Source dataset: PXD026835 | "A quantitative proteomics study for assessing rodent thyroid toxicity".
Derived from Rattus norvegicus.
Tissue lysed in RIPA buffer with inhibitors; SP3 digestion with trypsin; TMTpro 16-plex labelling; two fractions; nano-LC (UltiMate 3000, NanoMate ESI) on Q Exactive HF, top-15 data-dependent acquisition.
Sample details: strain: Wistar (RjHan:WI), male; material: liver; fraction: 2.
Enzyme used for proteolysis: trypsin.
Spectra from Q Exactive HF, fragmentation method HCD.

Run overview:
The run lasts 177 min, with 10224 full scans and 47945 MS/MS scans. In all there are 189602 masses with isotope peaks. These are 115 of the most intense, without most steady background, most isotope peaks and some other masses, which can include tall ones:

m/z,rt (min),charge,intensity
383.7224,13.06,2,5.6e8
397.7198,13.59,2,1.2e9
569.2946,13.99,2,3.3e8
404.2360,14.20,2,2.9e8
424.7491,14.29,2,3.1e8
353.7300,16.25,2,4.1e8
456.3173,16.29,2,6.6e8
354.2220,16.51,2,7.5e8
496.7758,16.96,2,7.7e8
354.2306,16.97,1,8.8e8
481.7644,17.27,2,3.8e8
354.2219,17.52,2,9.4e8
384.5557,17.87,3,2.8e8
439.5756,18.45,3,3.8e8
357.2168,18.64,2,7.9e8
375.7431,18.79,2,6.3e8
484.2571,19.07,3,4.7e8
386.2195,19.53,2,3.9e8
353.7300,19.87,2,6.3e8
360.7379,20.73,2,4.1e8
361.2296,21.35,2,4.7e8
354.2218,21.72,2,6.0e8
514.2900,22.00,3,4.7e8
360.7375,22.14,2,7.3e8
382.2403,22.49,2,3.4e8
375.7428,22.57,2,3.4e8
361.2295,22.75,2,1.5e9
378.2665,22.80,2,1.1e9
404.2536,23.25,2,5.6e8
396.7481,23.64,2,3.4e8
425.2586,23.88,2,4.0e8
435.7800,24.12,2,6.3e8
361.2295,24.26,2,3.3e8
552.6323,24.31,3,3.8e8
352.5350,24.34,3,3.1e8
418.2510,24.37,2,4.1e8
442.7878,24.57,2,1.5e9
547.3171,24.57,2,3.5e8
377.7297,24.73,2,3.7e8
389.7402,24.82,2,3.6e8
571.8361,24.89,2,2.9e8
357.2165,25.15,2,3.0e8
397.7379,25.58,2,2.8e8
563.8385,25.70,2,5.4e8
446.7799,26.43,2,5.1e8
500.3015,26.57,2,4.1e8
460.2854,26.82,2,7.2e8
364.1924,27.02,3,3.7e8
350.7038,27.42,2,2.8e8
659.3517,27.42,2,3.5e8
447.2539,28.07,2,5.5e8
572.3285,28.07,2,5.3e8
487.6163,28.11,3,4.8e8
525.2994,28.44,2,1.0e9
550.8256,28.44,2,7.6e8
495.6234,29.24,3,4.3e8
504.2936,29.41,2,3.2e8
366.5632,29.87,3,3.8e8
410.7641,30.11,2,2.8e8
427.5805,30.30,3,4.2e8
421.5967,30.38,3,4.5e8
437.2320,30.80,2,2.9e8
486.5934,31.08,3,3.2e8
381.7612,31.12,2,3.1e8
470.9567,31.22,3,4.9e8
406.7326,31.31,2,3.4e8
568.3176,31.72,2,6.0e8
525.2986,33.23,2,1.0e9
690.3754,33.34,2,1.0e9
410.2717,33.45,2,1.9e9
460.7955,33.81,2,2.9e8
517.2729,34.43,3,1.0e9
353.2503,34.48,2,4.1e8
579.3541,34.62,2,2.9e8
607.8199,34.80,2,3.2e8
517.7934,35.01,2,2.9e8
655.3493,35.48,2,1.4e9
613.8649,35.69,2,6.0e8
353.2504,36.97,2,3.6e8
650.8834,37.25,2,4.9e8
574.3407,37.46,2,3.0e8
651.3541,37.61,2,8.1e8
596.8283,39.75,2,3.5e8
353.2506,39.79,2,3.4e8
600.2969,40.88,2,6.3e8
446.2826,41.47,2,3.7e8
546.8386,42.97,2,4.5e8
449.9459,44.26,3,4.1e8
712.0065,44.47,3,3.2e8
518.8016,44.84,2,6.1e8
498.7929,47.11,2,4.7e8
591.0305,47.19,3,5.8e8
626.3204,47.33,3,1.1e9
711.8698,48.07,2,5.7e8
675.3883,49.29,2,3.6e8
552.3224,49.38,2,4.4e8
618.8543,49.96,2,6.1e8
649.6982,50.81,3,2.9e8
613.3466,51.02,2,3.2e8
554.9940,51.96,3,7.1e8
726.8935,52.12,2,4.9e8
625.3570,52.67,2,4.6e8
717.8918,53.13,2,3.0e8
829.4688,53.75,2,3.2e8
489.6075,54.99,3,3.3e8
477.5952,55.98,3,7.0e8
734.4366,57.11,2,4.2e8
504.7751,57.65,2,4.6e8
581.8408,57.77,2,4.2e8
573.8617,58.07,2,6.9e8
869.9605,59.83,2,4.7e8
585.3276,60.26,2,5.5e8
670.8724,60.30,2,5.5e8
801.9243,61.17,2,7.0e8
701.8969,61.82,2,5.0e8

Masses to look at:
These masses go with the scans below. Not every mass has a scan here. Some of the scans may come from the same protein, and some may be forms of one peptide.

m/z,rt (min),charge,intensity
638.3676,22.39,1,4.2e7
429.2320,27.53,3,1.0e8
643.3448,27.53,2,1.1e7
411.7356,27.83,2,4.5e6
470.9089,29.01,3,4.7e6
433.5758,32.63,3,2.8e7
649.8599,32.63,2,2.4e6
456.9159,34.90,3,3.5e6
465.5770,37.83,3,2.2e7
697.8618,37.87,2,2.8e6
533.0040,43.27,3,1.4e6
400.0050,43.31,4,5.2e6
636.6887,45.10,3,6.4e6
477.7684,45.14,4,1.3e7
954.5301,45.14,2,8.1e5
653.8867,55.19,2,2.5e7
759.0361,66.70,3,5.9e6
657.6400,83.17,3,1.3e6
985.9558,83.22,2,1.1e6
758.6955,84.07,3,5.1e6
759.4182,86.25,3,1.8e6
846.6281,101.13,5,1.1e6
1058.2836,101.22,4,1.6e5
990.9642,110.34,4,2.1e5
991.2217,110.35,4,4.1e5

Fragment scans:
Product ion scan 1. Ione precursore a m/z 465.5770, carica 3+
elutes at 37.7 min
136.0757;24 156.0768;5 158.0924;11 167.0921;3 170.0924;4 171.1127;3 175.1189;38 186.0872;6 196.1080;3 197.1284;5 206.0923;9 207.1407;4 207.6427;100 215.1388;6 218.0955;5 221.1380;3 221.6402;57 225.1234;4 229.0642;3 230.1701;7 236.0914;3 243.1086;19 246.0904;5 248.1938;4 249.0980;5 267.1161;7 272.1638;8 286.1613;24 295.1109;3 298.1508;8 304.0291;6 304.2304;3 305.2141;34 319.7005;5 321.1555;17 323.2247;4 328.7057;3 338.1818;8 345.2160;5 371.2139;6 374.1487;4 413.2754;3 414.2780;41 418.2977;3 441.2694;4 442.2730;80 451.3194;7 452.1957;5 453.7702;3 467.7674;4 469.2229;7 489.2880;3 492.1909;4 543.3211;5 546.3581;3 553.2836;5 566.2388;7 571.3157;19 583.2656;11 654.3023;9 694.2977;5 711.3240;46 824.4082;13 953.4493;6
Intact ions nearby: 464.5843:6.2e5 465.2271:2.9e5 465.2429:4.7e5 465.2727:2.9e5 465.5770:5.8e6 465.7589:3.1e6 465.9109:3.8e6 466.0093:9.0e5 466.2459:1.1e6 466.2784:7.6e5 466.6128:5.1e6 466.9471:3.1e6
Best hit: (tmtpro)-HELGANMYR
Confidence: very strong, 99%
Fragment assignments: 136.0757 is immonium Y; 158.0924 is y1-NH3; 171.1127 is int LG; 175.1189 is y1; 186.0872 is int AN; 218.0955 is int NM-CO; 221.6402 is b1++; 243.1086 is int GAN; 246.0904 is int NM; 267.1161 is int MY-CO; 286.1613 is b2++; 295.1109 is int MY; 305.2141 is intact tag; 321.1555 is y2-NH3; 338.1818 is y2; 371.2139 is b4++; 374.1487 is int GANM; 414.2780 is a1; 442.2730 is b1; 452.1957 is y3-NH3; 469.2229 is y3; 543.3211 is a2; 566.2388 is y4-NH3; 571.3157 is b2; 583.2656 is y4; 654.3023 is y5; 694.2977 is y6-NH3; 711.3240 is y6; 824.4082 is y7; 953.4493 is y8

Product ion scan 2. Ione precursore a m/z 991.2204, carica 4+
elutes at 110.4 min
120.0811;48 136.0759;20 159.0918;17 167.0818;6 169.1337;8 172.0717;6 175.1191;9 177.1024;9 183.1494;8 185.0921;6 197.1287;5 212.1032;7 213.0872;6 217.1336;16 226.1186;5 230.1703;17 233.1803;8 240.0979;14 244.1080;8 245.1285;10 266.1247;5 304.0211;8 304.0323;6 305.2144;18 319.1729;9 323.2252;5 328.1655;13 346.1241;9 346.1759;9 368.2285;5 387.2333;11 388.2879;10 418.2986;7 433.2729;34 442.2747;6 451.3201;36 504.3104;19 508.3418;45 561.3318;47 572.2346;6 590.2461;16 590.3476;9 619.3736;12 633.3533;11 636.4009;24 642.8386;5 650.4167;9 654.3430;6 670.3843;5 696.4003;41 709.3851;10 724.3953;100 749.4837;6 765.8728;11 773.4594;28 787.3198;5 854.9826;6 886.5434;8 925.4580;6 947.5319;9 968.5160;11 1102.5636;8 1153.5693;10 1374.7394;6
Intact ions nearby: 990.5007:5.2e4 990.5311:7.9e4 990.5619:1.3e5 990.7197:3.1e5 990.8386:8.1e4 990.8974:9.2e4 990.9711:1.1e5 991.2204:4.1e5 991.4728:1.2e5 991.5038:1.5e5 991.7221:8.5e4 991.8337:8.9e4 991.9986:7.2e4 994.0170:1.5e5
Best hit: (tmtpro)-QAGYPFTEDMNGFQQEGFGWMDMTIHQGK(tmtpro) isolated at M+3
Confidence: strong, 85%
Alternatives: (tmtpro)-QAGYPFTEDMN(deam)GFQQEGFGWMDMTIHQGK(tmtpro) isolated at M+2 [very weak, 5%]
Deamidation and a 13C precursor both add about 1 Da.
Fragment assignments, assuming the first: 120.0811 is immonium F; 136.0759 is immonium Y; 159.0918 is immonium W; 172.0717 is int NG; 217.1336 is int PF-CO; 244.1080 is int GW; 245.1285 is int PF; 266.1247 is int HQ; 305.2144 is intact tag; 328.1655 is int PFT-H2O; 346.1241 is int TED; 346.1759 is int PFT; 387.2333 is y4++; 433.2729 is b1; 451.3201 is y1; 504.3104 is b2; 508.3418 is y2; 561.3318 is b3; 590.2461 is int PFTED; 619.3736 is y3-NH3; 636.4009 is y3; 696.4003 is a4; 724.3953 is b4; 773.4594 is y4; 886.5434 is y5; 968.5160 is b6

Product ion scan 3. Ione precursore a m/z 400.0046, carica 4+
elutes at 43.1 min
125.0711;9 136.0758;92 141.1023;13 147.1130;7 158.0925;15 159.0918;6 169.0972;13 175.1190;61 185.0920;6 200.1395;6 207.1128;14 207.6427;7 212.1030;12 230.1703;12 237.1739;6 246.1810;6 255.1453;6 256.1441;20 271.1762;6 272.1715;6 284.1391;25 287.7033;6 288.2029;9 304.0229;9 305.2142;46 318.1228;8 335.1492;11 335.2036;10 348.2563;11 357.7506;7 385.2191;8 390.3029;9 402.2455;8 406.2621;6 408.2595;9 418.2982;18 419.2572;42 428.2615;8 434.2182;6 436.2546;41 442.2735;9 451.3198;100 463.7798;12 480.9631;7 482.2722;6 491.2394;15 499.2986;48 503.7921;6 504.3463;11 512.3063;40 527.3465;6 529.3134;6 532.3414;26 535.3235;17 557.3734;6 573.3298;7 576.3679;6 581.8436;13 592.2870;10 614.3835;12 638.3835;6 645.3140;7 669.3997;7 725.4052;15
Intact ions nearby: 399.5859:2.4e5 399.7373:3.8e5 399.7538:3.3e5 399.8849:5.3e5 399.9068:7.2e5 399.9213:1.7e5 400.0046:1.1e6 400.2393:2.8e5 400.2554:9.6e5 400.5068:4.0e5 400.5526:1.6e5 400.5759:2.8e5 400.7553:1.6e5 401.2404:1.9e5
Best hit: (tmtpro)-LRPALSRPNLR
Confidence: very strong, 99%
Fragment assignments: 158.0925 is y1-NH3; 175.1190 is y1; 271.1762 is y2-NH3; 287.7033 is b2++; 288.2029 is y2; 305.2142 is intact tag; 385.2191 is y3-NH3; 390.3029 is a1; 402.2455 is y3; 418.2982 is b1; 419.2572 is y7-H2O++; 428.2615 is y7++; 463.7798 is y8++; 482.2722 is y4-NH3; 499.2986 is y4; 503.7921 is y9-NH3++; 512.3063 is y9++; 557.3734 is b2-NH3; 581.8436 is y10-NH3++; 725.4052 is y6-NH3

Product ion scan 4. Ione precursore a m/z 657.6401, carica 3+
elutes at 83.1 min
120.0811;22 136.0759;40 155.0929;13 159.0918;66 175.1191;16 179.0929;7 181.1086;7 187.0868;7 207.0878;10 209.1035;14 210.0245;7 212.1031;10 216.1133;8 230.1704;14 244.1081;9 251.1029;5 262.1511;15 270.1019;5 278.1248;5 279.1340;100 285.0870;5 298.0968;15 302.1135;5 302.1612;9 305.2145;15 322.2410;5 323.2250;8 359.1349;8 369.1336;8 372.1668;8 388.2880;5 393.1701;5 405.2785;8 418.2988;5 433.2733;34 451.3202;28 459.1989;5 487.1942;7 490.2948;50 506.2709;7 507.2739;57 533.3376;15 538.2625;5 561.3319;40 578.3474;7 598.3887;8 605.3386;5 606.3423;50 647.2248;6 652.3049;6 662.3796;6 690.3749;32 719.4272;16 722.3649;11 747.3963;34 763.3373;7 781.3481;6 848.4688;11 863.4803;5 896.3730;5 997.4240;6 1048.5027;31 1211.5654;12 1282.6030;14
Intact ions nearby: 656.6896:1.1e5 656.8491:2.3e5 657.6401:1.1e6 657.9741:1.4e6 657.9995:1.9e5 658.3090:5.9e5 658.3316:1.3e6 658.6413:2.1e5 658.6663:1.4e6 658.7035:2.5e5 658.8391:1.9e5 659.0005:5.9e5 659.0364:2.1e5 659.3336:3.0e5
Best hit: (tmtpro)-QGAEGWDYAHC(cam)LPY
Confidence: very strong, 99%
Fragment assignments: 136.0759 is immonium Y; 159.0918 is immonium W; 181.1086 is int AH-CO; 209.1035 is int AH; 216.1133 is int GW-CO; 244.1081 is int GW; 270.1019 is int HC(cam)-CO; 279.1340 is y2; 298.0968 is int HC(cam); 302.1135 is int WD; 305.2145 is intact tag; 359.1349 is int GWD; 369.1336 is int AHC(cam); 372.1668 is int YAH; 405.2785 is a1; 433.2733 is b1; 487.1942 is int DYAH; 490.2948 is b2; 533.3376 is a3; 561.3319 is b3; 662.3796 is a4; 690.3749 is b4; 747.3963 is b5; 781.3481 is b11-H2O++; 1048.5027 is b7; 1211.5654 is b8; 1282.6030 is b9

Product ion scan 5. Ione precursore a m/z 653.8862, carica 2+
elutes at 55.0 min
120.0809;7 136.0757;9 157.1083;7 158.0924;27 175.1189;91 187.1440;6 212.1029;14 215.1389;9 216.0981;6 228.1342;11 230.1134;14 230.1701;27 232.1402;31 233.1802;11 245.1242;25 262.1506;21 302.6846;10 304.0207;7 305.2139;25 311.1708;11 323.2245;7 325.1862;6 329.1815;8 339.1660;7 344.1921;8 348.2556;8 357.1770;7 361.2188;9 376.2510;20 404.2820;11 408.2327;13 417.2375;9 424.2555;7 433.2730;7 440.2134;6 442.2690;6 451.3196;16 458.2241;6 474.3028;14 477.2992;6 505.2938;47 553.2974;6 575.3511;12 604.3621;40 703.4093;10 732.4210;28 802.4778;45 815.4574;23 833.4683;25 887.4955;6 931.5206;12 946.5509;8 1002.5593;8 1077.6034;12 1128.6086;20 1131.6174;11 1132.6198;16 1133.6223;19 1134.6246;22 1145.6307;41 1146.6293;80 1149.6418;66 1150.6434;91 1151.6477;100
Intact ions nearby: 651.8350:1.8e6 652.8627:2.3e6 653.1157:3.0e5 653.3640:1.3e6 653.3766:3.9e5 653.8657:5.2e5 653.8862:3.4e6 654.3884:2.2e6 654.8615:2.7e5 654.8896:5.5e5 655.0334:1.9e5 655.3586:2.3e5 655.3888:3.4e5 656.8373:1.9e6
Best hit: (tmtpro)-AEVQTLVSR
Confidence: very strong, 99%
Fragment assignments: 157.1083 is y1-H2O; 158.0924 is y1-NH3; 175.1189 is y1; 245.1242 is y2-NH3; 262.1506 is y2; 305.2139 is intact tag; 311.1708 is int VQT-H2O; 329.1815 is int VQT; 339.1660 is int EVQ-H2O; 344.1921 is y3-NH3; 348.2556 is a1; 357.1770 is int EVQ; 361.2188 is y3; 376.2510 is b1; 442.2690 is int VQTL; 458.2241 is int EVQT; 474.3028 is y4; 477.2992 is a2; 505.2938 is b2; 575.3511 is y5; 604.3621 is b3; 703.4093 is y6; 732.4210 is b4; 802.4778 is y7; 815.4574 is b5-H2O; 833.4683 is b5; 931.5206 is y8; 946.5509 is b6

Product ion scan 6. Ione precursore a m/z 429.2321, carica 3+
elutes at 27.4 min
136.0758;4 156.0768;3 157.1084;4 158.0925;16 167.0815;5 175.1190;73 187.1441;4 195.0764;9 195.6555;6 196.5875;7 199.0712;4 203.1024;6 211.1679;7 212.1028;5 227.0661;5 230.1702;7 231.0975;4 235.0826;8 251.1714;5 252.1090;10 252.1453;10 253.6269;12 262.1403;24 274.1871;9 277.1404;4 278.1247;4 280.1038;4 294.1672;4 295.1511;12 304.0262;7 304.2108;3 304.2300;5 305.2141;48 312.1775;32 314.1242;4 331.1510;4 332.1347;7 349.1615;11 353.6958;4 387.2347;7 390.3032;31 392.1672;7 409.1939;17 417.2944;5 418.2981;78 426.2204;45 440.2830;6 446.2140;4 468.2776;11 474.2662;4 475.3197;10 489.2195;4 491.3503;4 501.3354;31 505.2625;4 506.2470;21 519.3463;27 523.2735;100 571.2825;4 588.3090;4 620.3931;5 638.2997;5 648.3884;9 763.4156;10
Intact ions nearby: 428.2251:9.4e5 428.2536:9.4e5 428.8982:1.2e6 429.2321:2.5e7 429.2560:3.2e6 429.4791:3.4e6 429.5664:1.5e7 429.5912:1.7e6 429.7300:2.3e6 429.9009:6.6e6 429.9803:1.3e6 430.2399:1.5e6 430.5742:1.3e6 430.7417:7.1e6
Best hit: (tmtpro)-LTEDPNHR
Confidence: very strong, 99%
Fragment assignments: 157.1084 is y1-H2O; 158.0925 is y1-NH3; 175.1190 is y1; 203.1024 is int TE-CO; 212.1028 is int PN; 231.0975 is int TE; 252.1090 is int NH; 253.6269 is y4-NH3++; 262.1403 is y4++; 294.1672 is y2-H2O; 295.1511 is y2-NH3; 305.2141 is intact tag; 312.1775 is y2; 349.1615 is int PNH; 390.3032 is a1; 409.1939 is y3-NH3; 418.2981 is b1; 426.2204 is y3; 491.3503 is a2; 501.3354 is b2-H2O; 505.2625 is y4-H2O; 506.2470 is y4-NH3; 519.3463 is b2; 523.2735 is y4; 620.3931 is a3; 638.2997 is y5; 648.3884 is b3; 763.4156 is b4

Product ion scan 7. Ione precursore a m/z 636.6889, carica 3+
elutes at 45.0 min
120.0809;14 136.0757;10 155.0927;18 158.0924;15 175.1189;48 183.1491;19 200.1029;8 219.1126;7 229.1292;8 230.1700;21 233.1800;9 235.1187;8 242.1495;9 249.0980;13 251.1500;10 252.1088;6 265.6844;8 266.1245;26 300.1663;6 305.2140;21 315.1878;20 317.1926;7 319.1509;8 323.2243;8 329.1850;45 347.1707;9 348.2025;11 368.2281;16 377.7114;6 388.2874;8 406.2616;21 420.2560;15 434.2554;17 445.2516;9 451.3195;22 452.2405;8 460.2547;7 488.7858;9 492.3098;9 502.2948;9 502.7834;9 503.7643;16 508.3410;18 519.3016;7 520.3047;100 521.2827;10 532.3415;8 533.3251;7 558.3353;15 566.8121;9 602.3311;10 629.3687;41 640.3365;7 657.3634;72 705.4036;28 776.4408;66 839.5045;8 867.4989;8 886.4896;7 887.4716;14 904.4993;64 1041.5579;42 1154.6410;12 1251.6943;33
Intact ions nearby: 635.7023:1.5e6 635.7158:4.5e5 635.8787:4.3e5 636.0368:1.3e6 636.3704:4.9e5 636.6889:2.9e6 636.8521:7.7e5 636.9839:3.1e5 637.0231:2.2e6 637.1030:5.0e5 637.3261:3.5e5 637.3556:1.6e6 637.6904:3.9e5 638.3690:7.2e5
Best hit: (tmtpro)-TNHPLHQAFLQAAR
Confidence: very strong, 99%
Fragment assignments: 120.0809 is immonium F; 158.0924 is y1-NH3; 175.1189 is y1; 200.1029 is int QA; 219.1126 is int AF; 229.1292 is y2-NH3; 235.1187 is int HP; 242.1495 is int LQ; 251.1500 is int LH; 252.1088 is int NH; 266.1245 is int HQ; 300.1663 is y3-NH3; 305.2140 is intact tag; 317.1926 is y3; 329.1850 is b3++; 347.1707 is int QAF; 348.2025 is int HPL; 377.7114 is b4++; 406.2616 is b1; 434.2554 is b5++; 445.2516 is y4; 460.2547 is int QAFL; 492.3098 is a2; 502.2948 is b2-H2O; 502.7834 is b6++; 520.3047 is b2; 521.2827 is y9++; 558.3353 is y5; 566.8121 is b7++; 602.3311 is b8++; 629.3687 is a3; 640.3365 is b3-NH3; 657.3634 is b3; 705.4036 is y6; 776.4408 is y7; 839.5045 is a5; 867.4989 is b5; 887.4716 is y8-NH3; 904.4993 is y8; 1041.5579 is y9; 1154.6410 is y10; 1251.6943 is y11

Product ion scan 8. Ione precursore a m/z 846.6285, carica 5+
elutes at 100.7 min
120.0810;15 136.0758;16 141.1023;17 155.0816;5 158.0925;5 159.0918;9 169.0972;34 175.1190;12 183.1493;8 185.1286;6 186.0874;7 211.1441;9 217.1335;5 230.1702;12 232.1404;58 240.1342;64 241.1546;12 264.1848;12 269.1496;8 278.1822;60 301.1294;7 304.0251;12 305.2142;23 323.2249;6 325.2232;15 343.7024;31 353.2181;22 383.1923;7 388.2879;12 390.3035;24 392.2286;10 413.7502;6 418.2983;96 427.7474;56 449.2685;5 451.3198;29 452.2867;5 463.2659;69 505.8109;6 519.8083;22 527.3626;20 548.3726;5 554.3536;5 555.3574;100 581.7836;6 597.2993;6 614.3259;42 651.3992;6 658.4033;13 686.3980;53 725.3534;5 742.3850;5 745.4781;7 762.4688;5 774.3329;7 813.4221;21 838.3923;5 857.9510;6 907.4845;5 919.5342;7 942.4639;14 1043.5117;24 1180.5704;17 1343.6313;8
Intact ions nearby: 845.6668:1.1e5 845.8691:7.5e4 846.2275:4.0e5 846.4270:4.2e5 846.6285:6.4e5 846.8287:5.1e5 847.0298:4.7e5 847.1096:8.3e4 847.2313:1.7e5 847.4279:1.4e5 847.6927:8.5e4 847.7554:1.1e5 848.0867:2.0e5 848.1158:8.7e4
Best hit: (tmtpro)-IHMPAALVANLC(cam)DDK(tmtpro)YNWYYHTEAQPGLDGR isolated at M+2
Confidence: very strong, 98%
Fragment assignments: 136.0758 is immonium Y; 141.1023 is int PA-CO; 155.0816 is int PG; 158.0925 is y1-NH3; 159.0918 is immonium W; 169.0972 is int PA; 175.1190 is y1; 185.1286 is int AL; 186.0874 is int AN; 232.1404 is y2; 240.1342 is int PAA; 278.1822 is b2++; 301.1294 is int NW; 305.2142 is intact tag; 343.7024 is b3++; 353.2181 is int PAAL; 383.1923 is int PGLD; 390.3035 is a1; 392.2286 is b4++; 418.2983 is b1; 427.7474 is b5++; 452.2867 is int PAALV; 463.2659 is b6++; 519.8083 is b7++; 527.3626 is a2; 555.3574 is b2; 581.7836 is y11-H2O++; 597.2993 is y6-NH3; 614.3259 is y6; 658.4033 is a3; 686.3980 is b3; 725.3534 is y7-NH3; 742.3850 is y7; 813.4221 is y8; 942.4639 is y9; 1043.5117 is y10; 1180.5704 is y11; 1343.6313 is y12

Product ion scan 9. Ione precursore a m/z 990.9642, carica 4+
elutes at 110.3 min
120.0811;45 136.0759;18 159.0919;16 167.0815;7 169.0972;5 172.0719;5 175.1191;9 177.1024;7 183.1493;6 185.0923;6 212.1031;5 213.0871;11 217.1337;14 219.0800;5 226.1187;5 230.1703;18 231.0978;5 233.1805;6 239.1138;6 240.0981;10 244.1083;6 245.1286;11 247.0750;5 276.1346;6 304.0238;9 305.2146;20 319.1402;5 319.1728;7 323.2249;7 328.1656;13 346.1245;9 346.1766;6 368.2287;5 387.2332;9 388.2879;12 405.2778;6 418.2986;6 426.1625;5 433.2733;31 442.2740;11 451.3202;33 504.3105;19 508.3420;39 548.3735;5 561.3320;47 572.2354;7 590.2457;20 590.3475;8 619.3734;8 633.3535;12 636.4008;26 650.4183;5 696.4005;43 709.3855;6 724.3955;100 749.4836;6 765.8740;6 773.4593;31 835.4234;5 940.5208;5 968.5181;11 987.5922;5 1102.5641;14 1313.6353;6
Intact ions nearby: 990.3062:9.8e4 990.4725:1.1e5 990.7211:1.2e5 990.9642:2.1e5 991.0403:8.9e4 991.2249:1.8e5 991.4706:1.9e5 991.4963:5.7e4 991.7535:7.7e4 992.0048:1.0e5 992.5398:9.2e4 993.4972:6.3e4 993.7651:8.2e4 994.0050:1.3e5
Best hit: (tmtpro)-QAGYPFTEDMN(deam)GFQQEGFGWMDMTIHQGK(tmtpro) isolated at M+1
Confidence: moderate, 80%
Alternatives: anything else [very weak, 20%]
Fragment assignments: 120.0811 is immonium F; 136.0759 is immonium Y; 159.0919 is immonium W; 213.0871 is int TE-H2O; 217.1337 is int PF-CO; 219.0800 is int DM-CO; 231.0978 is int TE; 244.1083 is int GW; 245.1286 is int PF; 247.0750 is int DM; 276.1346 is int FQ; 305.2146 is intact tag; 328.1656 is int PFT-H2O; 346.1245 is int TED; 346.1766 is int PFT; 387.2332 is y4++; 405.2778 is a1; 433.2733 is b1; 451.3202 is y1; 504.3105 is b2; 508.3420 is y2; 561.3320 is b3; 590.2457 is int PFTED; 619.3734 is y3-NH3; 636.4008 is y3; 696.4005 is a4; 724.3955 is b4; 773.4593 is y4; 940.5208 is a6; 968.5181 is b6; 987.5922 is y6; 1313.6353 is b9

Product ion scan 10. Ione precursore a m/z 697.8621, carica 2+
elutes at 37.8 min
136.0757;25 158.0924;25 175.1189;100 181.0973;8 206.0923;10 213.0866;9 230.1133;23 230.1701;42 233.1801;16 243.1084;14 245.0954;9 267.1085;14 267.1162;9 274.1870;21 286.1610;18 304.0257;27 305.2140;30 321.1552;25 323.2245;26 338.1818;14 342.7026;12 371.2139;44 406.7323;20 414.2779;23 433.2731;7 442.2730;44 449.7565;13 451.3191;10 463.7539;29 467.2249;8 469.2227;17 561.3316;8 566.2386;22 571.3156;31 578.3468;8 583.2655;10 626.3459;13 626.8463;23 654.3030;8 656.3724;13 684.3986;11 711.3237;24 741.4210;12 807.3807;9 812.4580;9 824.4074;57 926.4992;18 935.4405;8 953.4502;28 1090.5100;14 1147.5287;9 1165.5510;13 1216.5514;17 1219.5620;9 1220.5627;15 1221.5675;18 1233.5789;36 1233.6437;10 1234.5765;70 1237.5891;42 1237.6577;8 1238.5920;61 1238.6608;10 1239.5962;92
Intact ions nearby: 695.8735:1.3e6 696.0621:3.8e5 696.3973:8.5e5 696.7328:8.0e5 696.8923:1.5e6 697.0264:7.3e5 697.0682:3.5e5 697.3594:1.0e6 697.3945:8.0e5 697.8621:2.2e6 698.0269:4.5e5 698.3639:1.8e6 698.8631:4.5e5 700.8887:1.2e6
The same neutral mass as scan 1, at another charge and at about the same time. Shared peaks include scan 1's y1, y2, y3, y4, y5, y6, y7 and y8.
Best hit: (tmtpro)-HELGANMYR
Confidence: very strong, 99%
Fragment assignments: 136.0757 is immonium Y; 158.0924 is y1-NH3; 175.1189 is y1; 243.1084 is int GAN; 305.2140 is intact tag; 321.1552 is y2-NH3; 338.1818 is y2; 371.2139 is b4++; 406.7323 is b5++; 414.2779 is a1; 442.2730 is b1; 463.7539 is b6++; 469.2227 is y3; 566.2386 is y4-NH3; 571.3156 is b2; 583.2655 is y4; 654.3030 is y5; 684.3986 is b3; 711.3237 is y6; 741.4210 is b4; 807.3807 is y7-NH3; 812.4580 is b5; 824.4074 is y7; 926.4992 is b6; 935.4405 is y8-H2O; 953.4502 is y8

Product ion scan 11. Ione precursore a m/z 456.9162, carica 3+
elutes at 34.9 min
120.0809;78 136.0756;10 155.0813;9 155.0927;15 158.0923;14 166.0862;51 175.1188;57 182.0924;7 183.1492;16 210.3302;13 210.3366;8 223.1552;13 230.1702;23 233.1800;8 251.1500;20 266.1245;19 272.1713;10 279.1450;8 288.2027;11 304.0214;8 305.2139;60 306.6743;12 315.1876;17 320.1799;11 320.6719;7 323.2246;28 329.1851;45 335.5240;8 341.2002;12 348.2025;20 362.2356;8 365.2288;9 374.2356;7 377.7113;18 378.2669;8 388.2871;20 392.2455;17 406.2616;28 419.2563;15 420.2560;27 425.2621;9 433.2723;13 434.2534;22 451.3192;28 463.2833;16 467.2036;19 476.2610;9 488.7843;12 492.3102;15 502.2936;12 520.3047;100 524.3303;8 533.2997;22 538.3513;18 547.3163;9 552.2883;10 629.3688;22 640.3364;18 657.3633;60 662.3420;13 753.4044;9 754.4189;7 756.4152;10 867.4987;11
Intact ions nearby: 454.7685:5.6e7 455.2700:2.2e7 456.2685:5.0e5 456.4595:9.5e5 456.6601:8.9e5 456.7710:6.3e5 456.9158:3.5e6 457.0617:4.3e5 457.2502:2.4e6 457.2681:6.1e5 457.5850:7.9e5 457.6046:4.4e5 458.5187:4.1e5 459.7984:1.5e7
Compared with scan 7, this peptide measures about 539.32 Da lighter. The peaks in common include scan 7's b1, b2, b3, b3++, b4++, b5 and b5++. Moved by the same mass: scan 7's y6 to 166.0862 (y1 here).
Best hit: (tmtpro)-TNHPLHQAF
Confidence: very strong, 98%
Fragment assignments: 120.0809 is immonium F; 166.0862 is y1; 223.1552 is int LH-CO; 251.1500 is int LH; 266.1245 is int HQ; 305.2139 is intact tag; 320.1799 is b3-H2O++; 320.6719 is b3-NH3++; 329.1851 is b3++; 348.2025 is int HPL; 377.7113 is b4++; 378.2669 is a1; 406.2616 is b1; 434.2534 is b5++; 476.2610 is int PLHQ; 492.3102 is a2; 502.2936 is b2-H2O; 520.3047 is b2; 629.3688 is a3; 640.3364 is b3-NH3; 657.3633 is b3; 754.4189 is b4; 867.4987 is b5

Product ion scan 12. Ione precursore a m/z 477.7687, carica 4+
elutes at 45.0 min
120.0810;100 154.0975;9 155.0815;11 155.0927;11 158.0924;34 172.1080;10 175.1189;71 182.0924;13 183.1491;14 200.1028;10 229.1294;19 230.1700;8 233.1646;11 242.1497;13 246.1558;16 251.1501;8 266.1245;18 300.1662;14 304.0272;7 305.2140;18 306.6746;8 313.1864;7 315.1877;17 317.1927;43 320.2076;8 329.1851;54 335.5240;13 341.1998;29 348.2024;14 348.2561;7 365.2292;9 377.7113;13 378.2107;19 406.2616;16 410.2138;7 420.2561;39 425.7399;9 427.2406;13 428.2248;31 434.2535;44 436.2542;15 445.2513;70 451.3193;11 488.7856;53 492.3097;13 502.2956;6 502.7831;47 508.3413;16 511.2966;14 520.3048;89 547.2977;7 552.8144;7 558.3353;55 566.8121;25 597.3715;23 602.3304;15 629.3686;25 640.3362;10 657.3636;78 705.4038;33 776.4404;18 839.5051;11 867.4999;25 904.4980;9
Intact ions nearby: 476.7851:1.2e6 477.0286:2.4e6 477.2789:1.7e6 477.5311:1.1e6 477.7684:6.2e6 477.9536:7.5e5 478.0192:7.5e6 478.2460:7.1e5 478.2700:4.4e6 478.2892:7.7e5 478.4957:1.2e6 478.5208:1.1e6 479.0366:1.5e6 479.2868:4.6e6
Same neutral mass as scan 7, at another charge and at about the same time. Recurring here: that scan's b8++, y1, y3, y4, y5, y6, y7 and y8.
Best hit: (tmtpro)-TNHPLHQAFLQAAR
Confidence: very strong, 99%
Fragment assignments: 120.0810 is immonium F; 158.0924 is y1-NH3; 172.1080 is int QA-CO; 175.1189 is y1; 200.1028 is int QA; 229.1294 is y2-NH3; 242.1497 is int LQ; 246.1558 is y2; 251.1501 is int LH; 266.1245 is int HQ; 300.1662 is y3-NH3; 305.2140 is intact tag; 313.1864 is int LQA; 317.1927 is y3; 329.1851 is b3++; 335.5240 is b6+++; 348.2024 is int HPL; 377.7113 is b4++; 378.2107 is b7+++; 406.2616 is b1; 425.7399 is b5-NH3++; 427.2406 is y4-H2O; 428.2248 is y4-NH3; 434.2535 is b5++; 445.2513 is y4; 492.3097 is a2; 502.2956 is b2-H2O; 502.7831 is b6++; 520.3048 is b2; 547.2977 is int PLHQA; 558.3353 is y5; 566.8121 is b7++; 602.3304 is b8++; 629.3686 is a3; 640.3362 is b3-NH3; 657.3636 is b3; 705.4038 is y6; 776.4404 is y7; 839.5051 is a5; 867.4999 is b5; 904.4980 is y8

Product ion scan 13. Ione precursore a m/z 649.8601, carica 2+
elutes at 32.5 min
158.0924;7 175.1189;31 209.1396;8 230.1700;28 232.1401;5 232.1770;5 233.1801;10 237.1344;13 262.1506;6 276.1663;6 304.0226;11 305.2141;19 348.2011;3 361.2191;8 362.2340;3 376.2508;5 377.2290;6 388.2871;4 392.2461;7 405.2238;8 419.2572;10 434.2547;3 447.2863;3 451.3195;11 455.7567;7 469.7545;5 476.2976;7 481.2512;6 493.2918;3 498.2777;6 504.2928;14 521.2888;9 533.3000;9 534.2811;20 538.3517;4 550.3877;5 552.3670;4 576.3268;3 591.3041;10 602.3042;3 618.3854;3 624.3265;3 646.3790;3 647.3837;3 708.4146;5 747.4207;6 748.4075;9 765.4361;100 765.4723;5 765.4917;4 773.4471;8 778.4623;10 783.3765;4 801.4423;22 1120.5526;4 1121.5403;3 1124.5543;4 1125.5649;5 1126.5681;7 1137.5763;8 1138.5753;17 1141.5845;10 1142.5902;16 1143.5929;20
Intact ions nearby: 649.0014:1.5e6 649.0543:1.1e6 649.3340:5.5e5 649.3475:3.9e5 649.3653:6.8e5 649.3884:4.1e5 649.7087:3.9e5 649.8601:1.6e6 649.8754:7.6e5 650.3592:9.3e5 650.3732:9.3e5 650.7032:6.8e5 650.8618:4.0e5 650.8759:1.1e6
Best hit: (tmtpro)-GGDGPLHVSR
Confidence: very strong, 99%
Fragment assignments: 158.0924 is y1-NH3; 175.1189 is y1; 209.1396 is int HV-CO; 237.1344 is int HV; 262.1506 is y2; 305.2141 is intact tag; 348.2011 is int PLH; 361.2191 is y3; 362.2340 is b1; 405.2238 is int GPLH; 419.2572 is b2; 469.7545 is b7++; 481.2512 is y4-NH3; 498.2777 is y4; 534.2811 is b3; 591.3041 is b4; 708.4146 is y6; 747.4207 is y7-H2O; 748.4075 is y7-NH3; 765.4361 is y7; 773.4471 is a6; 801.4423 is b6

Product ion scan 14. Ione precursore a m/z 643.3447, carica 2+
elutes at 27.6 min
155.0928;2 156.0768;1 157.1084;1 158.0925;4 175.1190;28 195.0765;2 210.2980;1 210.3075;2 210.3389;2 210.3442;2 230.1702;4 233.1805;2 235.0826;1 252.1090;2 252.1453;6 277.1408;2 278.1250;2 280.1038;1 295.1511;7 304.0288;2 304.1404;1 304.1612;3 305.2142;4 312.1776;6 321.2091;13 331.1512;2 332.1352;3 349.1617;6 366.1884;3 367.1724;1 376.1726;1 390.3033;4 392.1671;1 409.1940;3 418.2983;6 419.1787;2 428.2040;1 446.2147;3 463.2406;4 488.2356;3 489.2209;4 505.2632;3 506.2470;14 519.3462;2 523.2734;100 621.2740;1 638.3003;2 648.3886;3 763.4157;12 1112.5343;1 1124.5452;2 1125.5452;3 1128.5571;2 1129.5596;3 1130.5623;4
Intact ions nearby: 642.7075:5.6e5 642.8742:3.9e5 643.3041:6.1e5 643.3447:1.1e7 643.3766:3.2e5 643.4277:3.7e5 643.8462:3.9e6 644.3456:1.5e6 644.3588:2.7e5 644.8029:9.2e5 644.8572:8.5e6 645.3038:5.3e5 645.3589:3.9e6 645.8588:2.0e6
Same neutral mass as scan 6, in a different charge state and at about the same time. Shared peaks include that scan's b1, b2, b3, b4, y1, y2, y4 and y5.
Best hit: (tmtpro)-LTEDPNHR
Confidence: very strong, 99%
Fragment assignments: 157.1084 is y1-H2O; 158.0925 is y1-NH3; 175.1190 is y1; 252.1090 is int NH; 295.1511 is y2-NH3; 305.2142 is intact tag; 312.1776 is y2; 349.1617 is int PNH; 390.3033 is a1; 409.1940 is y3-NH3; 418.2983 is b1; 505.2632 is y4-H2O; 506.2470 is y4-NH3; 519.3462 is b2; 523.2734 is y4; 621.2740 is y5-NH3; 638.3003 is y5; 648.3886 is b3; 763.4157 is b4

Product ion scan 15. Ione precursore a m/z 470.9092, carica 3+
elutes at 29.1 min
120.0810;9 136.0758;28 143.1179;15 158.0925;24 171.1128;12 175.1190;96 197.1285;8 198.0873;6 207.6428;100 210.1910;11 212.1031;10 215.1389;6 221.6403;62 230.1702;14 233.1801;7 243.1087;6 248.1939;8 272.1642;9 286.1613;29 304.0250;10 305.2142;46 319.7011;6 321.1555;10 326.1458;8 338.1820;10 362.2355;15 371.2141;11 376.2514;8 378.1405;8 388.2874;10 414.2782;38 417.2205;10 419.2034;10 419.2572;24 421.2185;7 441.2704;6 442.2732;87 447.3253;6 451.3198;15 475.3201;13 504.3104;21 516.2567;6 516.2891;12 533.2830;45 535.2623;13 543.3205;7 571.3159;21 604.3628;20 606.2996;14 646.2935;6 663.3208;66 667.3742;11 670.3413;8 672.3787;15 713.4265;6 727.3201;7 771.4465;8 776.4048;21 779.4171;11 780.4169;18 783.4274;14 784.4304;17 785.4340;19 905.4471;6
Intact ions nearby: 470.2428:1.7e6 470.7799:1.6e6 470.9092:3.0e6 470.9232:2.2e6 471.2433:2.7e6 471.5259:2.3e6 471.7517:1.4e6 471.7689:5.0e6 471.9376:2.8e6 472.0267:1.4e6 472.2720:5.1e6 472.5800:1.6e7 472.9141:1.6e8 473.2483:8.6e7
Against scan 10, the neutral mass is about 16.00 Da heavier. Shared peaks include scan 10's b1, b2, b4++, y1 and y2. Shifted by that mass: that scan's y6 to 727.3201.
Best hit: (tmtpro)-HELGANM(ox)YR
Confidence: very strong, 99%
Fragment assignments: 136.0758 is immonium Y; 158.0925 is y1-NH3; 175.1190 is y1; 221.6403 is b1++; 243.1087 is y6+++; 286.1613 is b2++; 305.2142 is intact tag; 321.1555 is y2-NH3; 338.1820 is y2; 371.2141 is b4++; 414.2782 is a1; 421.2185 is y3-CH4SO; 442.2732 is b1; 535.2623 is y4-CH4SO; 543.3205 is a2; 571.3159 is b2; 606.2996 is y5-CH4SO; 663.3208 is y6-CH4SO; 727.3201 is y6; 776.4048 is y7-CH4SO; 905.4471 is y8-CH4SO

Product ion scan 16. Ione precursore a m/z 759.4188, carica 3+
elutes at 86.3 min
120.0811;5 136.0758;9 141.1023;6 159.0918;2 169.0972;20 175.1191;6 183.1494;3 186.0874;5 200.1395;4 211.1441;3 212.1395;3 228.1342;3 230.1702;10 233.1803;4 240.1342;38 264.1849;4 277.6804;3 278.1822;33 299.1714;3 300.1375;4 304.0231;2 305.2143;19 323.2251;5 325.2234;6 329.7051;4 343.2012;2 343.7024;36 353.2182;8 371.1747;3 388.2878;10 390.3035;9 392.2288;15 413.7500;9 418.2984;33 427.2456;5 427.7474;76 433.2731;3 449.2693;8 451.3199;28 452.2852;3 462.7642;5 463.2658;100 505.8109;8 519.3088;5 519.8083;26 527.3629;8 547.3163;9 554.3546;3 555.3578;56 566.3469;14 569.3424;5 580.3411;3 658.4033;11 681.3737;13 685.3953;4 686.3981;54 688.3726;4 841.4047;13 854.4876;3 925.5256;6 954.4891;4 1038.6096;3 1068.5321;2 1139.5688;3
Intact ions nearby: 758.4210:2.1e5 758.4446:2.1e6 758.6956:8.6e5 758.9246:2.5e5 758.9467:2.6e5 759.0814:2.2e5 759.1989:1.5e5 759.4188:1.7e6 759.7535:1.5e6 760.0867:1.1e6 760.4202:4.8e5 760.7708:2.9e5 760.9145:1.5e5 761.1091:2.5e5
Best hit: (tmtpro)-IHMPAALVANLC(cam)DDK(tmtpro)
Confidence: very strong, 99%
Fragment assignments: 141.1023 is int PA-CO; 169.0972 is int PA; 186.0874 is int AN; 200.1395 is int NL-CO; 228.1342 is int NL; 240.1342 is int PAA; 278.1822 is b2++; 299.1714 is int ANL; 300.1375 is int MPA; 305.2143 is intact tag; 343.7024 is b3++; 353.2182 is int PAAL; 371.1747 is int MPAA; 390.3035 is a1; 392.2288 is b4++; 418.2984 is b1; 427.7474 is b5++; 451.3199 is y1; 452.2852 is int PAALV; 463.2658 is b6++; 519.8083 is b7++; 527.3629 is a2; 555.3578 is b2; 566.3469 is y2; 569.3424 is b8++; 658.4033 is a3; 681.3737 is y3; 686.3981 is b3; 841.4047 is y4; 854.4876 is b5; 925.5256 is b6; 954.4891 is y5; 1038.6096 is b7; 1068.5321 is y6; 1139.5688 is y7

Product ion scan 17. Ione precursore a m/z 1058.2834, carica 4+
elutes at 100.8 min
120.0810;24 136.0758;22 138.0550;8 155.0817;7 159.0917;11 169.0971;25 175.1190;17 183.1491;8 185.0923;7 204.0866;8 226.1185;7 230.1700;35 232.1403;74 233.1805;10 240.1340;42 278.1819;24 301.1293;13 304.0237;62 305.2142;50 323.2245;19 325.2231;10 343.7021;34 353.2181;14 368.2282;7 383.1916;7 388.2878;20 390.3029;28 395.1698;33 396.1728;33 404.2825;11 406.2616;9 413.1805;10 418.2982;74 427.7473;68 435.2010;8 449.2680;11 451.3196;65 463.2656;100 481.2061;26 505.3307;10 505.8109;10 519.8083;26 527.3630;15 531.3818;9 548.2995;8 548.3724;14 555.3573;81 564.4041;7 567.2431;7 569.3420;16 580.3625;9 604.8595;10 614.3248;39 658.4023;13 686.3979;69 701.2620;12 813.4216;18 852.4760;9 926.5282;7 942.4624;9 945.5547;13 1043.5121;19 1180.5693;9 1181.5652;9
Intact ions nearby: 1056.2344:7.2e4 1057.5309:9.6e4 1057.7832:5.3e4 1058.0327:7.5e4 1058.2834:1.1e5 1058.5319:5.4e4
Best hit: (tmtpro)-IHMPAALVANLC(cam)DDK(tmtpro)YNWYYHTEAQPGLDGR isolated at M+3
Confidence: strong, 95%
Fragment assignments: 136.0758 is immonium Y; 155.0817 is int PG; 159.0917 is immonium W; 169.0971 is int PA; 175.1190 is y1; 226.1185 is int QP; 232.1403 is y2; 240.1340 is int PAA; 278.1819 is b2++; 301.1293 is int NW; 305.2142 is intact tag; 343.7021 is b3++; 353.2181 is int PAAL; 383.1916 is int PGLD; 390.3029 is a1; 418.2982 is b1; 427.7473 is b5++; 463.2656 is b6++; 519.8083 is b7++; 527.3630 is a2; 555.3573 is b2; 569.3420 is b8++; 604.8595 is b9++; 614.3248 is y6; 658.4023 is a3; 686.3979 is b3; 813.4216 is y8; 942.4624 is y9; 1043.5121 is y10; 1180.5693 is y11; 1181.5652 is y11 M+1

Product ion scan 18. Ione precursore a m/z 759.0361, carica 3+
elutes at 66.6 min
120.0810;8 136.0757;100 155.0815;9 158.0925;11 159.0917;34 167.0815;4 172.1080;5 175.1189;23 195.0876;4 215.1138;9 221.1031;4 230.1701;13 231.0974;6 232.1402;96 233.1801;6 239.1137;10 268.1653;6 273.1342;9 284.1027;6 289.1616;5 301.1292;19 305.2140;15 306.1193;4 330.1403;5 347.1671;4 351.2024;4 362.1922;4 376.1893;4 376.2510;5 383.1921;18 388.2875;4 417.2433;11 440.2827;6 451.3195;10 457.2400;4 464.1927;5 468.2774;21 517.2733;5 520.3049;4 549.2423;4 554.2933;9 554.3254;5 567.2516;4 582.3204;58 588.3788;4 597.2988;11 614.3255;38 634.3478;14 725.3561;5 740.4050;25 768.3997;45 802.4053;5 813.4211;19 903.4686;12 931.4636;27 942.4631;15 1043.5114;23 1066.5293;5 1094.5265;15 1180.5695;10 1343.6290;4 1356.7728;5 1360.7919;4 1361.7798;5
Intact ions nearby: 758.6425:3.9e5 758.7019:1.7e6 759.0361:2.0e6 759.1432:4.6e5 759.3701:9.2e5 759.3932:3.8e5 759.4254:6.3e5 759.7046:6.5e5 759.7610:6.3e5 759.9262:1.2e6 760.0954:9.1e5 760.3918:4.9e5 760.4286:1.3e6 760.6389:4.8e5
Best hit: (tmtpro)-YNWYYHTEAQPGLDGR isolated at M+1
Confidence: very strong, 99%
Fragment assignments: 136.0757 is immonium Y; 155.0815 is int PG; 158.0925 is y1-NH3; 159.0917 is immonium W; 175.1189 is y1; 215.1138 is y2-NH3; 221.1031 is int HT-H2O; 231.0974 is int TE; 232.1402 is y2; 239.1137 is int HT; 268.1653 is int PGL; 273.1342 is int NW-CO; 301.1292 is int NW; 305.2140 is intact tag; 330.1403 is y3-NH3; 347.1671 is y3; 383.1921 is int PGLD; 440.2827 is a1; 464.1927 is int NWY; 468.2774 is b1; 517.2733 is y5; 554.3254 is a2; 582.3204 is b2; 597.2988 is y6-NH3; 614.3255 is y6; 725.3561 is y7-NH3; 740.4050 is a3; 768.3997 is b3; 813.4211 is y8; 903.4686 is a4; 931.4636 is b4; 942.4631 is y9; 1043.5114 is y10; 1066.5293 is a5; 1094.5265 is b5; 1180.5695 is y11; 1343.6290 is y12

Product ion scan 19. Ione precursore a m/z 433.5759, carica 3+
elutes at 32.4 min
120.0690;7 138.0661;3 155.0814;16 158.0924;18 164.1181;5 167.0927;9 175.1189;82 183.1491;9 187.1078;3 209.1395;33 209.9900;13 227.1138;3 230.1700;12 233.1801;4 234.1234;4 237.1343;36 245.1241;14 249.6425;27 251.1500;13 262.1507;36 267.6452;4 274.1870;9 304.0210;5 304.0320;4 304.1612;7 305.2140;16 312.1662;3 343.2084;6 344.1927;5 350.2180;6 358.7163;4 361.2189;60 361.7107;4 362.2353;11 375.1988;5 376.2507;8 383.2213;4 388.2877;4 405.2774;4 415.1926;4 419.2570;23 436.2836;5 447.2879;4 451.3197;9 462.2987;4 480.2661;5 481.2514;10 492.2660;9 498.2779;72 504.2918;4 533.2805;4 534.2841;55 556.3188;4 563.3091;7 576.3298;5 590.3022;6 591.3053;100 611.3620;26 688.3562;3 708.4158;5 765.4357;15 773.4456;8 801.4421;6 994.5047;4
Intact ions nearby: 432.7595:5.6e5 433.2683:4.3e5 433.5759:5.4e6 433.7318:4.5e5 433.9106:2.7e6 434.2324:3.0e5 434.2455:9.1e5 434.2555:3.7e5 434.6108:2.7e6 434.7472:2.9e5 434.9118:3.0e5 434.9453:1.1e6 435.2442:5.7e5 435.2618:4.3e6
Same neutral mass as scan 13, at another charge and at about the same time. Shared peaks include scan 13's b4, b6, y1, y2, y3, y4, y6 and y7.
Best hit: (tmtpro)-GGDGPLHVSR
Confidence: very strong, 99%
Fragment assignments: 155.0814 is int GP; 158.0924 is y1-NH3; 175.1189 is y1; 187.1078 is int VS; 209.1395 is int HV-CO; 237.1343 is int HV; 245.1241 is y2-NH3; 249.6425 is y4++; 251.1500 is int LH; 262.1507 is y2; 305.2140 is intact tag; 343.2084 is y3-H2O; 344.1927 is y3-NH3; 350.2180 is int LHV; 361.2189 is y3; 362.2353 is b1; 383.2213 is y7++; 419.2570 is b2; 480.2661 is y4-H2O; 481.2514 is y4-NH3; 498.2779 is y4; 534.2841 is b3; 563.3091 is a4; 591.3053 is b4; 611.3620 is y5; 688.3562 is b5; 708.4158 is y6; 765.4357 is y7; 773.4456 is a6; 801.4421 is b6

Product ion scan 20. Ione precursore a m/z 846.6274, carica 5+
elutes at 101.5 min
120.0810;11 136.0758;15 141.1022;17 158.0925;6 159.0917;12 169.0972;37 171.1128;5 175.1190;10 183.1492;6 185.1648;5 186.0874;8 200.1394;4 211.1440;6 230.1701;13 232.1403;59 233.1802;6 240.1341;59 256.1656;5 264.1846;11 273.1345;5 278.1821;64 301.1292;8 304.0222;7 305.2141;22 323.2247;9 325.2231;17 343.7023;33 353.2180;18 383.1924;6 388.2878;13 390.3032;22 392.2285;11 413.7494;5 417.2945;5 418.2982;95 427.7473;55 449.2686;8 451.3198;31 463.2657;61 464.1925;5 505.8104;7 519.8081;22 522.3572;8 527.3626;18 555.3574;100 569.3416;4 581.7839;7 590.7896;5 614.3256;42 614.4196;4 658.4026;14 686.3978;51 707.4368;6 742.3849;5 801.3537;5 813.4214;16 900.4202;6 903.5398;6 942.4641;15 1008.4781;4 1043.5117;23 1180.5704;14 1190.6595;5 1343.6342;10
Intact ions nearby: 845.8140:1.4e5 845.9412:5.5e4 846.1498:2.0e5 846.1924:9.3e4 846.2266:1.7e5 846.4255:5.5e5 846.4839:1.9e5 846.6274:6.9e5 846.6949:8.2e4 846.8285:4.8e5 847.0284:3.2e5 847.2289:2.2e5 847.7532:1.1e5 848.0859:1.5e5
Best hit: (tmtpro)-IHMPAALVANLC(cam)DDK(tmtpro)YNWYYHTEAQPGLDGR isolated at M+2
Confidence: strong, 95%
Fragment assignments: 136.0758 is immonium Y; 141.1022 is int PA-CO; 158.0925 is y1-NH3; 159.0917 is immonium W; 169.0972 is int PA; 171.1128 is int VA; 175.1190 is y1; 186.0874 is int AN; 232.1403 is y2; 240.1341 is int PAA; 256.1656 is int AAL; 273.1345 is int NW-CO; 278.1821 is b2++; 301.1292 is int NW; 305.2141 is intact tag; 343.7023 is b3++; 353.2180 is int PAAL; 383.1924 is int PGLD; 390.3032 is a1; 392.2285 is b4++; 418.2982 is b1; 427.7473 is b5++; 463.2657 is b6++; 464.1925 is int YNW; 519.8081 is b7++; 527.3626 is a2; 555.3574 is b2; 569.3416 is b8++; 581.7839 is y11-H2O++; 590.7896 is y11++; 614.3256 is y6; 658.4026 is a3; 686.3978 is b3; 742.3849 is y7; 813.4214 is y8; 942.4641 is y9; 1043.5117 is y10; 1180.5704 is y11; 1343.6342 is y12

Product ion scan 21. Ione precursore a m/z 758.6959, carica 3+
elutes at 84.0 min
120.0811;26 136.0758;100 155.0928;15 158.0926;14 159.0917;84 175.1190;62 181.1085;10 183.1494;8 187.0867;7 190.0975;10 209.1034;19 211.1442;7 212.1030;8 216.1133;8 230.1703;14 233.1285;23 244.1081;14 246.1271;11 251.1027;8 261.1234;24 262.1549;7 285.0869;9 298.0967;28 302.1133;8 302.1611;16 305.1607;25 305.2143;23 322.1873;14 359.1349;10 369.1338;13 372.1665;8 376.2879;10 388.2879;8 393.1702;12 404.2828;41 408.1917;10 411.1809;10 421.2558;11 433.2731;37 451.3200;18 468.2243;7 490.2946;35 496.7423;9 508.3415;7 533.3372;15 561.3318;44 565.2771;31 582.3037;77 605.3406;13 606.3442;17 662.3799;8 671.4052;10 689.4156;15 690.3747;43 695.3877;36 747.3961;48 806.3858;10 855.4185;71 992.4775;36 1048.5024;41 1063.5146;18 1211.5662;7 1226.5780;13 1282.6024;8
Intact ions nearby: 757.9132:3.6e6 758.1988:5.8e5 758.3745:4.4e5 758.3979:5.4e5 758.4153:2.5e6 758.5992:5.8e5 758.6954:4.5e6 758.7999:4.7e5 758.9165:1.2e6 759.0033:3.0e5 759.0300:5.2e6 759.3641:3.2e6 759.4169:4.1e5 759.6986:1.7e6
Compared with scan 4, the neutral mass is about 303.17 Da heavier. Shared peaks include scan 4's b1, b2, b3, b4, b5, b7, b8 and b9. Shifted by that mass: scan 4's y2 to 582.3037 (y4 here).
Best hit: (tmtpro)-QGAEGWDYAHC(cam)LPYFR
Confidence: very strong, 99%
Fragment assignments: 120.0811 is immonium F; 136.0758 is immonium Y; 158.0926 is y1-NH3; 159.0917 is immonium W; 175.1190 is y1; 181.1085 is int AH-CO; 183.1494 is int LP-CO; 209.1034 is int AH; 211.1442 is int LP; 216.1133 is int GW-CO; 233.1285 is int PY-CO; 244.1081 is int GW; 261.1234 is int PY; 298.0967 is int HC(cam); 302.1133 is int WD; 305.1607 is y2-NH3; 305.2143 is intact tag; 322.1873 is y2; 359.1349 is int GWD; 369.1338 is int AHC(cam); 372.1665 is int YAH; 408.1917 is int PYF; 411.1809 is int HC(cam)L; 433.2731 is b1; 468.2243 is y3-NH3; 490.2946 is b2; 496.7423 is y7++; 533.3372 is a3; 561.3318 is b3; 565.2771 is y4-NH3; 582.3037 is y4; 662.3799 is a4; 690.3747 is b4; 695.3877 is y5; 747.3961 is b5; 855.4185 is y6; 992.4775 is y7; 1048.5024 is b7; 1063.5146 is y8; 1211.5662 is b8; 1226.5780 is y9; 1282.6024 is b9

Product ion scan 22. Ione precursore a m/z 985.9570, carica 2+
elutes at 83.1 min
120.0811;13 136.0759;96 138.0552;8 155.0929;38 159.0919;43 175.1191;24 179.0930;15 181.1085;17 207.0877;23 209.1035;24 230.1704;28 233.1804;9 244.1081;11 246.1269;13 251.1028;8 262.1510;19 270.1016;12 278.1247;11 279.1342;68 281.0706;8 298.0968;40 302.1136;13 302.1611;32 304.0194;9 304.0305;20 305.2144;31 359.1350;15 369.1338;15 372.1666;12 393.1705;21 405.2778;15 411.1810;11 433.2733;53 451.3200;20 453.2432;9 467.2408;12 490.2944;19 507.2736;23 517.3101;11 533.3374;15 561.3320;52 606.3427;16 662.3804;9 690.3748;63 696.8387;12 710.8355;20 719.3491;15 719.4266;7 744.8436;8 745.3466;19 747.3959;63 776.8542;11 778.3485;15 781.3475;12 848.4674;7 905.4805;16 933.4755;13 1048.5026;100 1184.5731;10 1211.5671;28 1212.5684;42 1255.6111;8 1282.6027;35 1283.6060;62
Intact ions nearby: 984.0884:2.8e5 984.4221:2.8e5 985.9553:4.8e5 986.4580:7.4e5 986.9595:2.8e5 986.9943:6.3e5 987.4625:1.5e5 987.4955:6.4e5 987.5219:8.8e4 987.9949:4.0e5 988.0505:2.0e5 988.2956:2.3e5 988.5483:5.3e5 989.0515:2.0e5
Same neutral mass as scan 4, at another charge and at about the same time. The peaks in common include scan 4's b2, b3, b4, b5, b7, b8, b9 and y2.
Best hit: (tmtpro)-QGAEGWDYAHC(cam)LPY
Confidence: very strong, 99%
Fragment assignments: 136.0759 is immonium Y; 159.0919 is immonium W; 181.1085 is int AH-CO; 209.1035 is int AH; 244.1081 is int GW; 270.1016 is int HC(cam)-CO; 279.1342 is y2; 298.0968 is int HC(cam); 302.1136 is int WD; 305.2144 is intact tag; 359.1350 is int GWD; 369.1338 is int AHC(cam); 372.1666 is int YAH; 405.2778 is a1; 411.1810 is int HC(cam)L; 433.2733 is b1; 490.2944 is b2; 533.3374 is a3; 561.3320 is b3; 662.3804 is a4; 690.3748 is b4; 747.3959 is b5; 781.3475 is b11-H2O++; 905.4805 is a6; 933.4755 is b6; 1048.5026 is b7; 1211.5671 is b8; 1282.6027 is b9

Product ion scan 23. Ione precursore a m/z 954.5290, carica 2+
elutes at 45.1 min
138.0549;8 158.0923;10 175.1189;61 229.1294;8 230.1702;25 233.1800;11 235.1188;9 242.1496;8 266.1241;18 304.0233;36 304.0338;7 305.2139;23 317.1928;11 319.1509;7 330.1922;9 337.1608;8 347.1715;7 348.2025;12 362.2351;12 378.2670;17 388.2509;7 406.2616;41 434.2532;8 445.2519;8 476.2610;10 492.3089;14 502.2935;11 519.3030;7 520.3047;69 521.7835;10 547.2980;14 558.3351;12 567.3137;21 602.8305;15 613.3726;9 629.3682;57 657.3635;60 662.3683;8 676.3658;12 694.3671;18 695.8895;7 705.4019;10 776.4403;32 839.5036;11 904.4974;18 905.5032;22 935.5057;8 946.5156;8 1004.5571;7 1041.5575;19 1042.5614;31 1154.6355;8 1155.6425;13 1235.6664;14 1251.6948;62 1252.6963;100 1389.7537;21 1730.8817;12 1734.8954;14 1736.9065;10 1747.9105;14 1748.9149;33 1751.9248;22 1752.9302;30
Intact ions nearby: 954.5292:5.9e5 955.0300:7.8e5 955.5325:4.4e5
The same neutral mass as scan 7, in a different charge state and at about the same time. Recurring here: that scan's y4, y5, y6, y7, y8, y9, y10 and y11.
Best hit: (tmtpro)-TNHPLHQAFLQAAR
Confidence: very strong, 99%
Fragment assignments: 158.0923 is y1-NH3; 175.1189 is y1; 229.1294 is y2-NH3; 235.1188 is int HP; 242.1496 is int LQ; 266.1241 is int HQ; 305.2139 is intact tag; 317.1928 is y3; 337.1608 is int HQA; 347.1715 is int QAF; 348.2025 is int HPL; 378.2670 is a1; 406.2616 is b1; 445.2519 is y4; 476.2610 is int PLHQ; 492.3089 is a2; 502.2935 is b2-H2O; 520.3047 is b2; 547.2980 is int PLHQA; 558.3351 is y5; 629.3682 is a3; 657.3635 is b3; 694.3671 is int PLHQAF; 705.4019 is y6; 776.4403 is y7; 904.4974 is y8; 1004.5571 is b6; 1041.5575 is y9; 1154.6355 is y10; 1251.6948 is y11

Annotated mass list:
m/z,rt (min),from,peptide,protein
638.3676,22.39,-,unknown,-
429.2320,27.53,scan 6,(tmtpro)-LTEDPNHR,Chdh
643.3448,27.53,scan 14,(tmtpro)-LTEDPNHR,Chdh
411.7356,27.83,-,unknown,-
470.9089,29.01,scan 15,(tmtpro)-HELGANM(ox)YR,Chdh
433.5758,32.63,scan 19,(tmtpro)-GGDGPLHVSR,Chdh
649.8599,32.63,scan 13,(tmtpro)-GGDGPLHVSR,Chdh
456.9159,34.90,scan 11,(tmtpro)-TNHPLHQAF,Chdh
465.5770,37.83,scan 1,(tmtpro)-HELGANMYR,Chdh
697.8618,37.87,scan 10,(tmtpro)-HELGANMYR,Chdh
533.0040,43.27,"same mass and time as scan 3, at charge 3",(tmtpro)-LRPALSRPNLR,Chdh
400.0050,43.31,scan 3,(tmtpro)-LRPALSRPNLR,Chdh
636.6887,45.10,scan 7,(tmtpro)-TNHPLHQAFLQAAR,Chdh
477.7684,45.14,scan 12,(tmtpro)-TNHPLHQAFLQAAR,Chdh
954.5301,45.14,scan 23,(tmtpro)-TNHPLHQAFLQAAR,Chdh
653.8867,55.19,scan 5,(tmtpro)-AEVQTLVSR,Chdh
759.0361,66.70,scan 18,(tmtpro)-YNWYYHTEAQPGLDGR isolated at M+1,Chdh
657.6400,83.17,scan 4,(tmtpro)-QGAEGWDYAHC(cam)LPY,Chdh
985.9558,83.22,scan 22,(tmtpro)-QGAEGWDYAHC(cam)LPY,Chdh
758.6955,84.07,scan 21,(tmtpro)-QGAEGWDYAHC(cam)LPYFR,Chdh
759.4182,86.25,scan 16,(tmtpro)-IHMPAALVANLC(cam)DDK(tmtpro),Chdh
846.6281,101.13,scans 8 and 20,(tmtpro)-IHMPAALVANLC(cam)DDK(tmtpro)YNWYYHTEAQPGLDGR isolated at M+2,Chdh
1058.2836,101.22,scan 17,(tmtpro)-IHMPAALVANLC(cam)DDK(tmtpro)YNWYYHTEAQPGLDGR isolated at M+3,Chdh
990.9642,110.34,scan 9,(tmtpro)-QAGYPFTEDMN(deam)GFQQEGFGWMDMTIHQGK(tmtpro) isolated at M+1 (uncertain),"Chdh, if the peptide is right"
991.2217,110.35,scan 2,(tmtpro)-QAGYPFTEDMNGFQQEGFGWMDMTIHQGK(tmtpro) isolated at M+3,Chdh

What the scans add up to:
- Scans 1, 2, 3, 4, 5, 6, 7, 8, 10, 11, 12, 13, 14, 15, 16, 17, 18, 19, 20, 21, 22 and 23: 13 peptides of Choline dehydrogenase, mitochondrial (Chdh, Q6UPE0). These scans cover residues 64-71, 93-123, 158-173, 178-196, 199-241 and 250-269 of its 599 residues. Scan 9 may belong here too.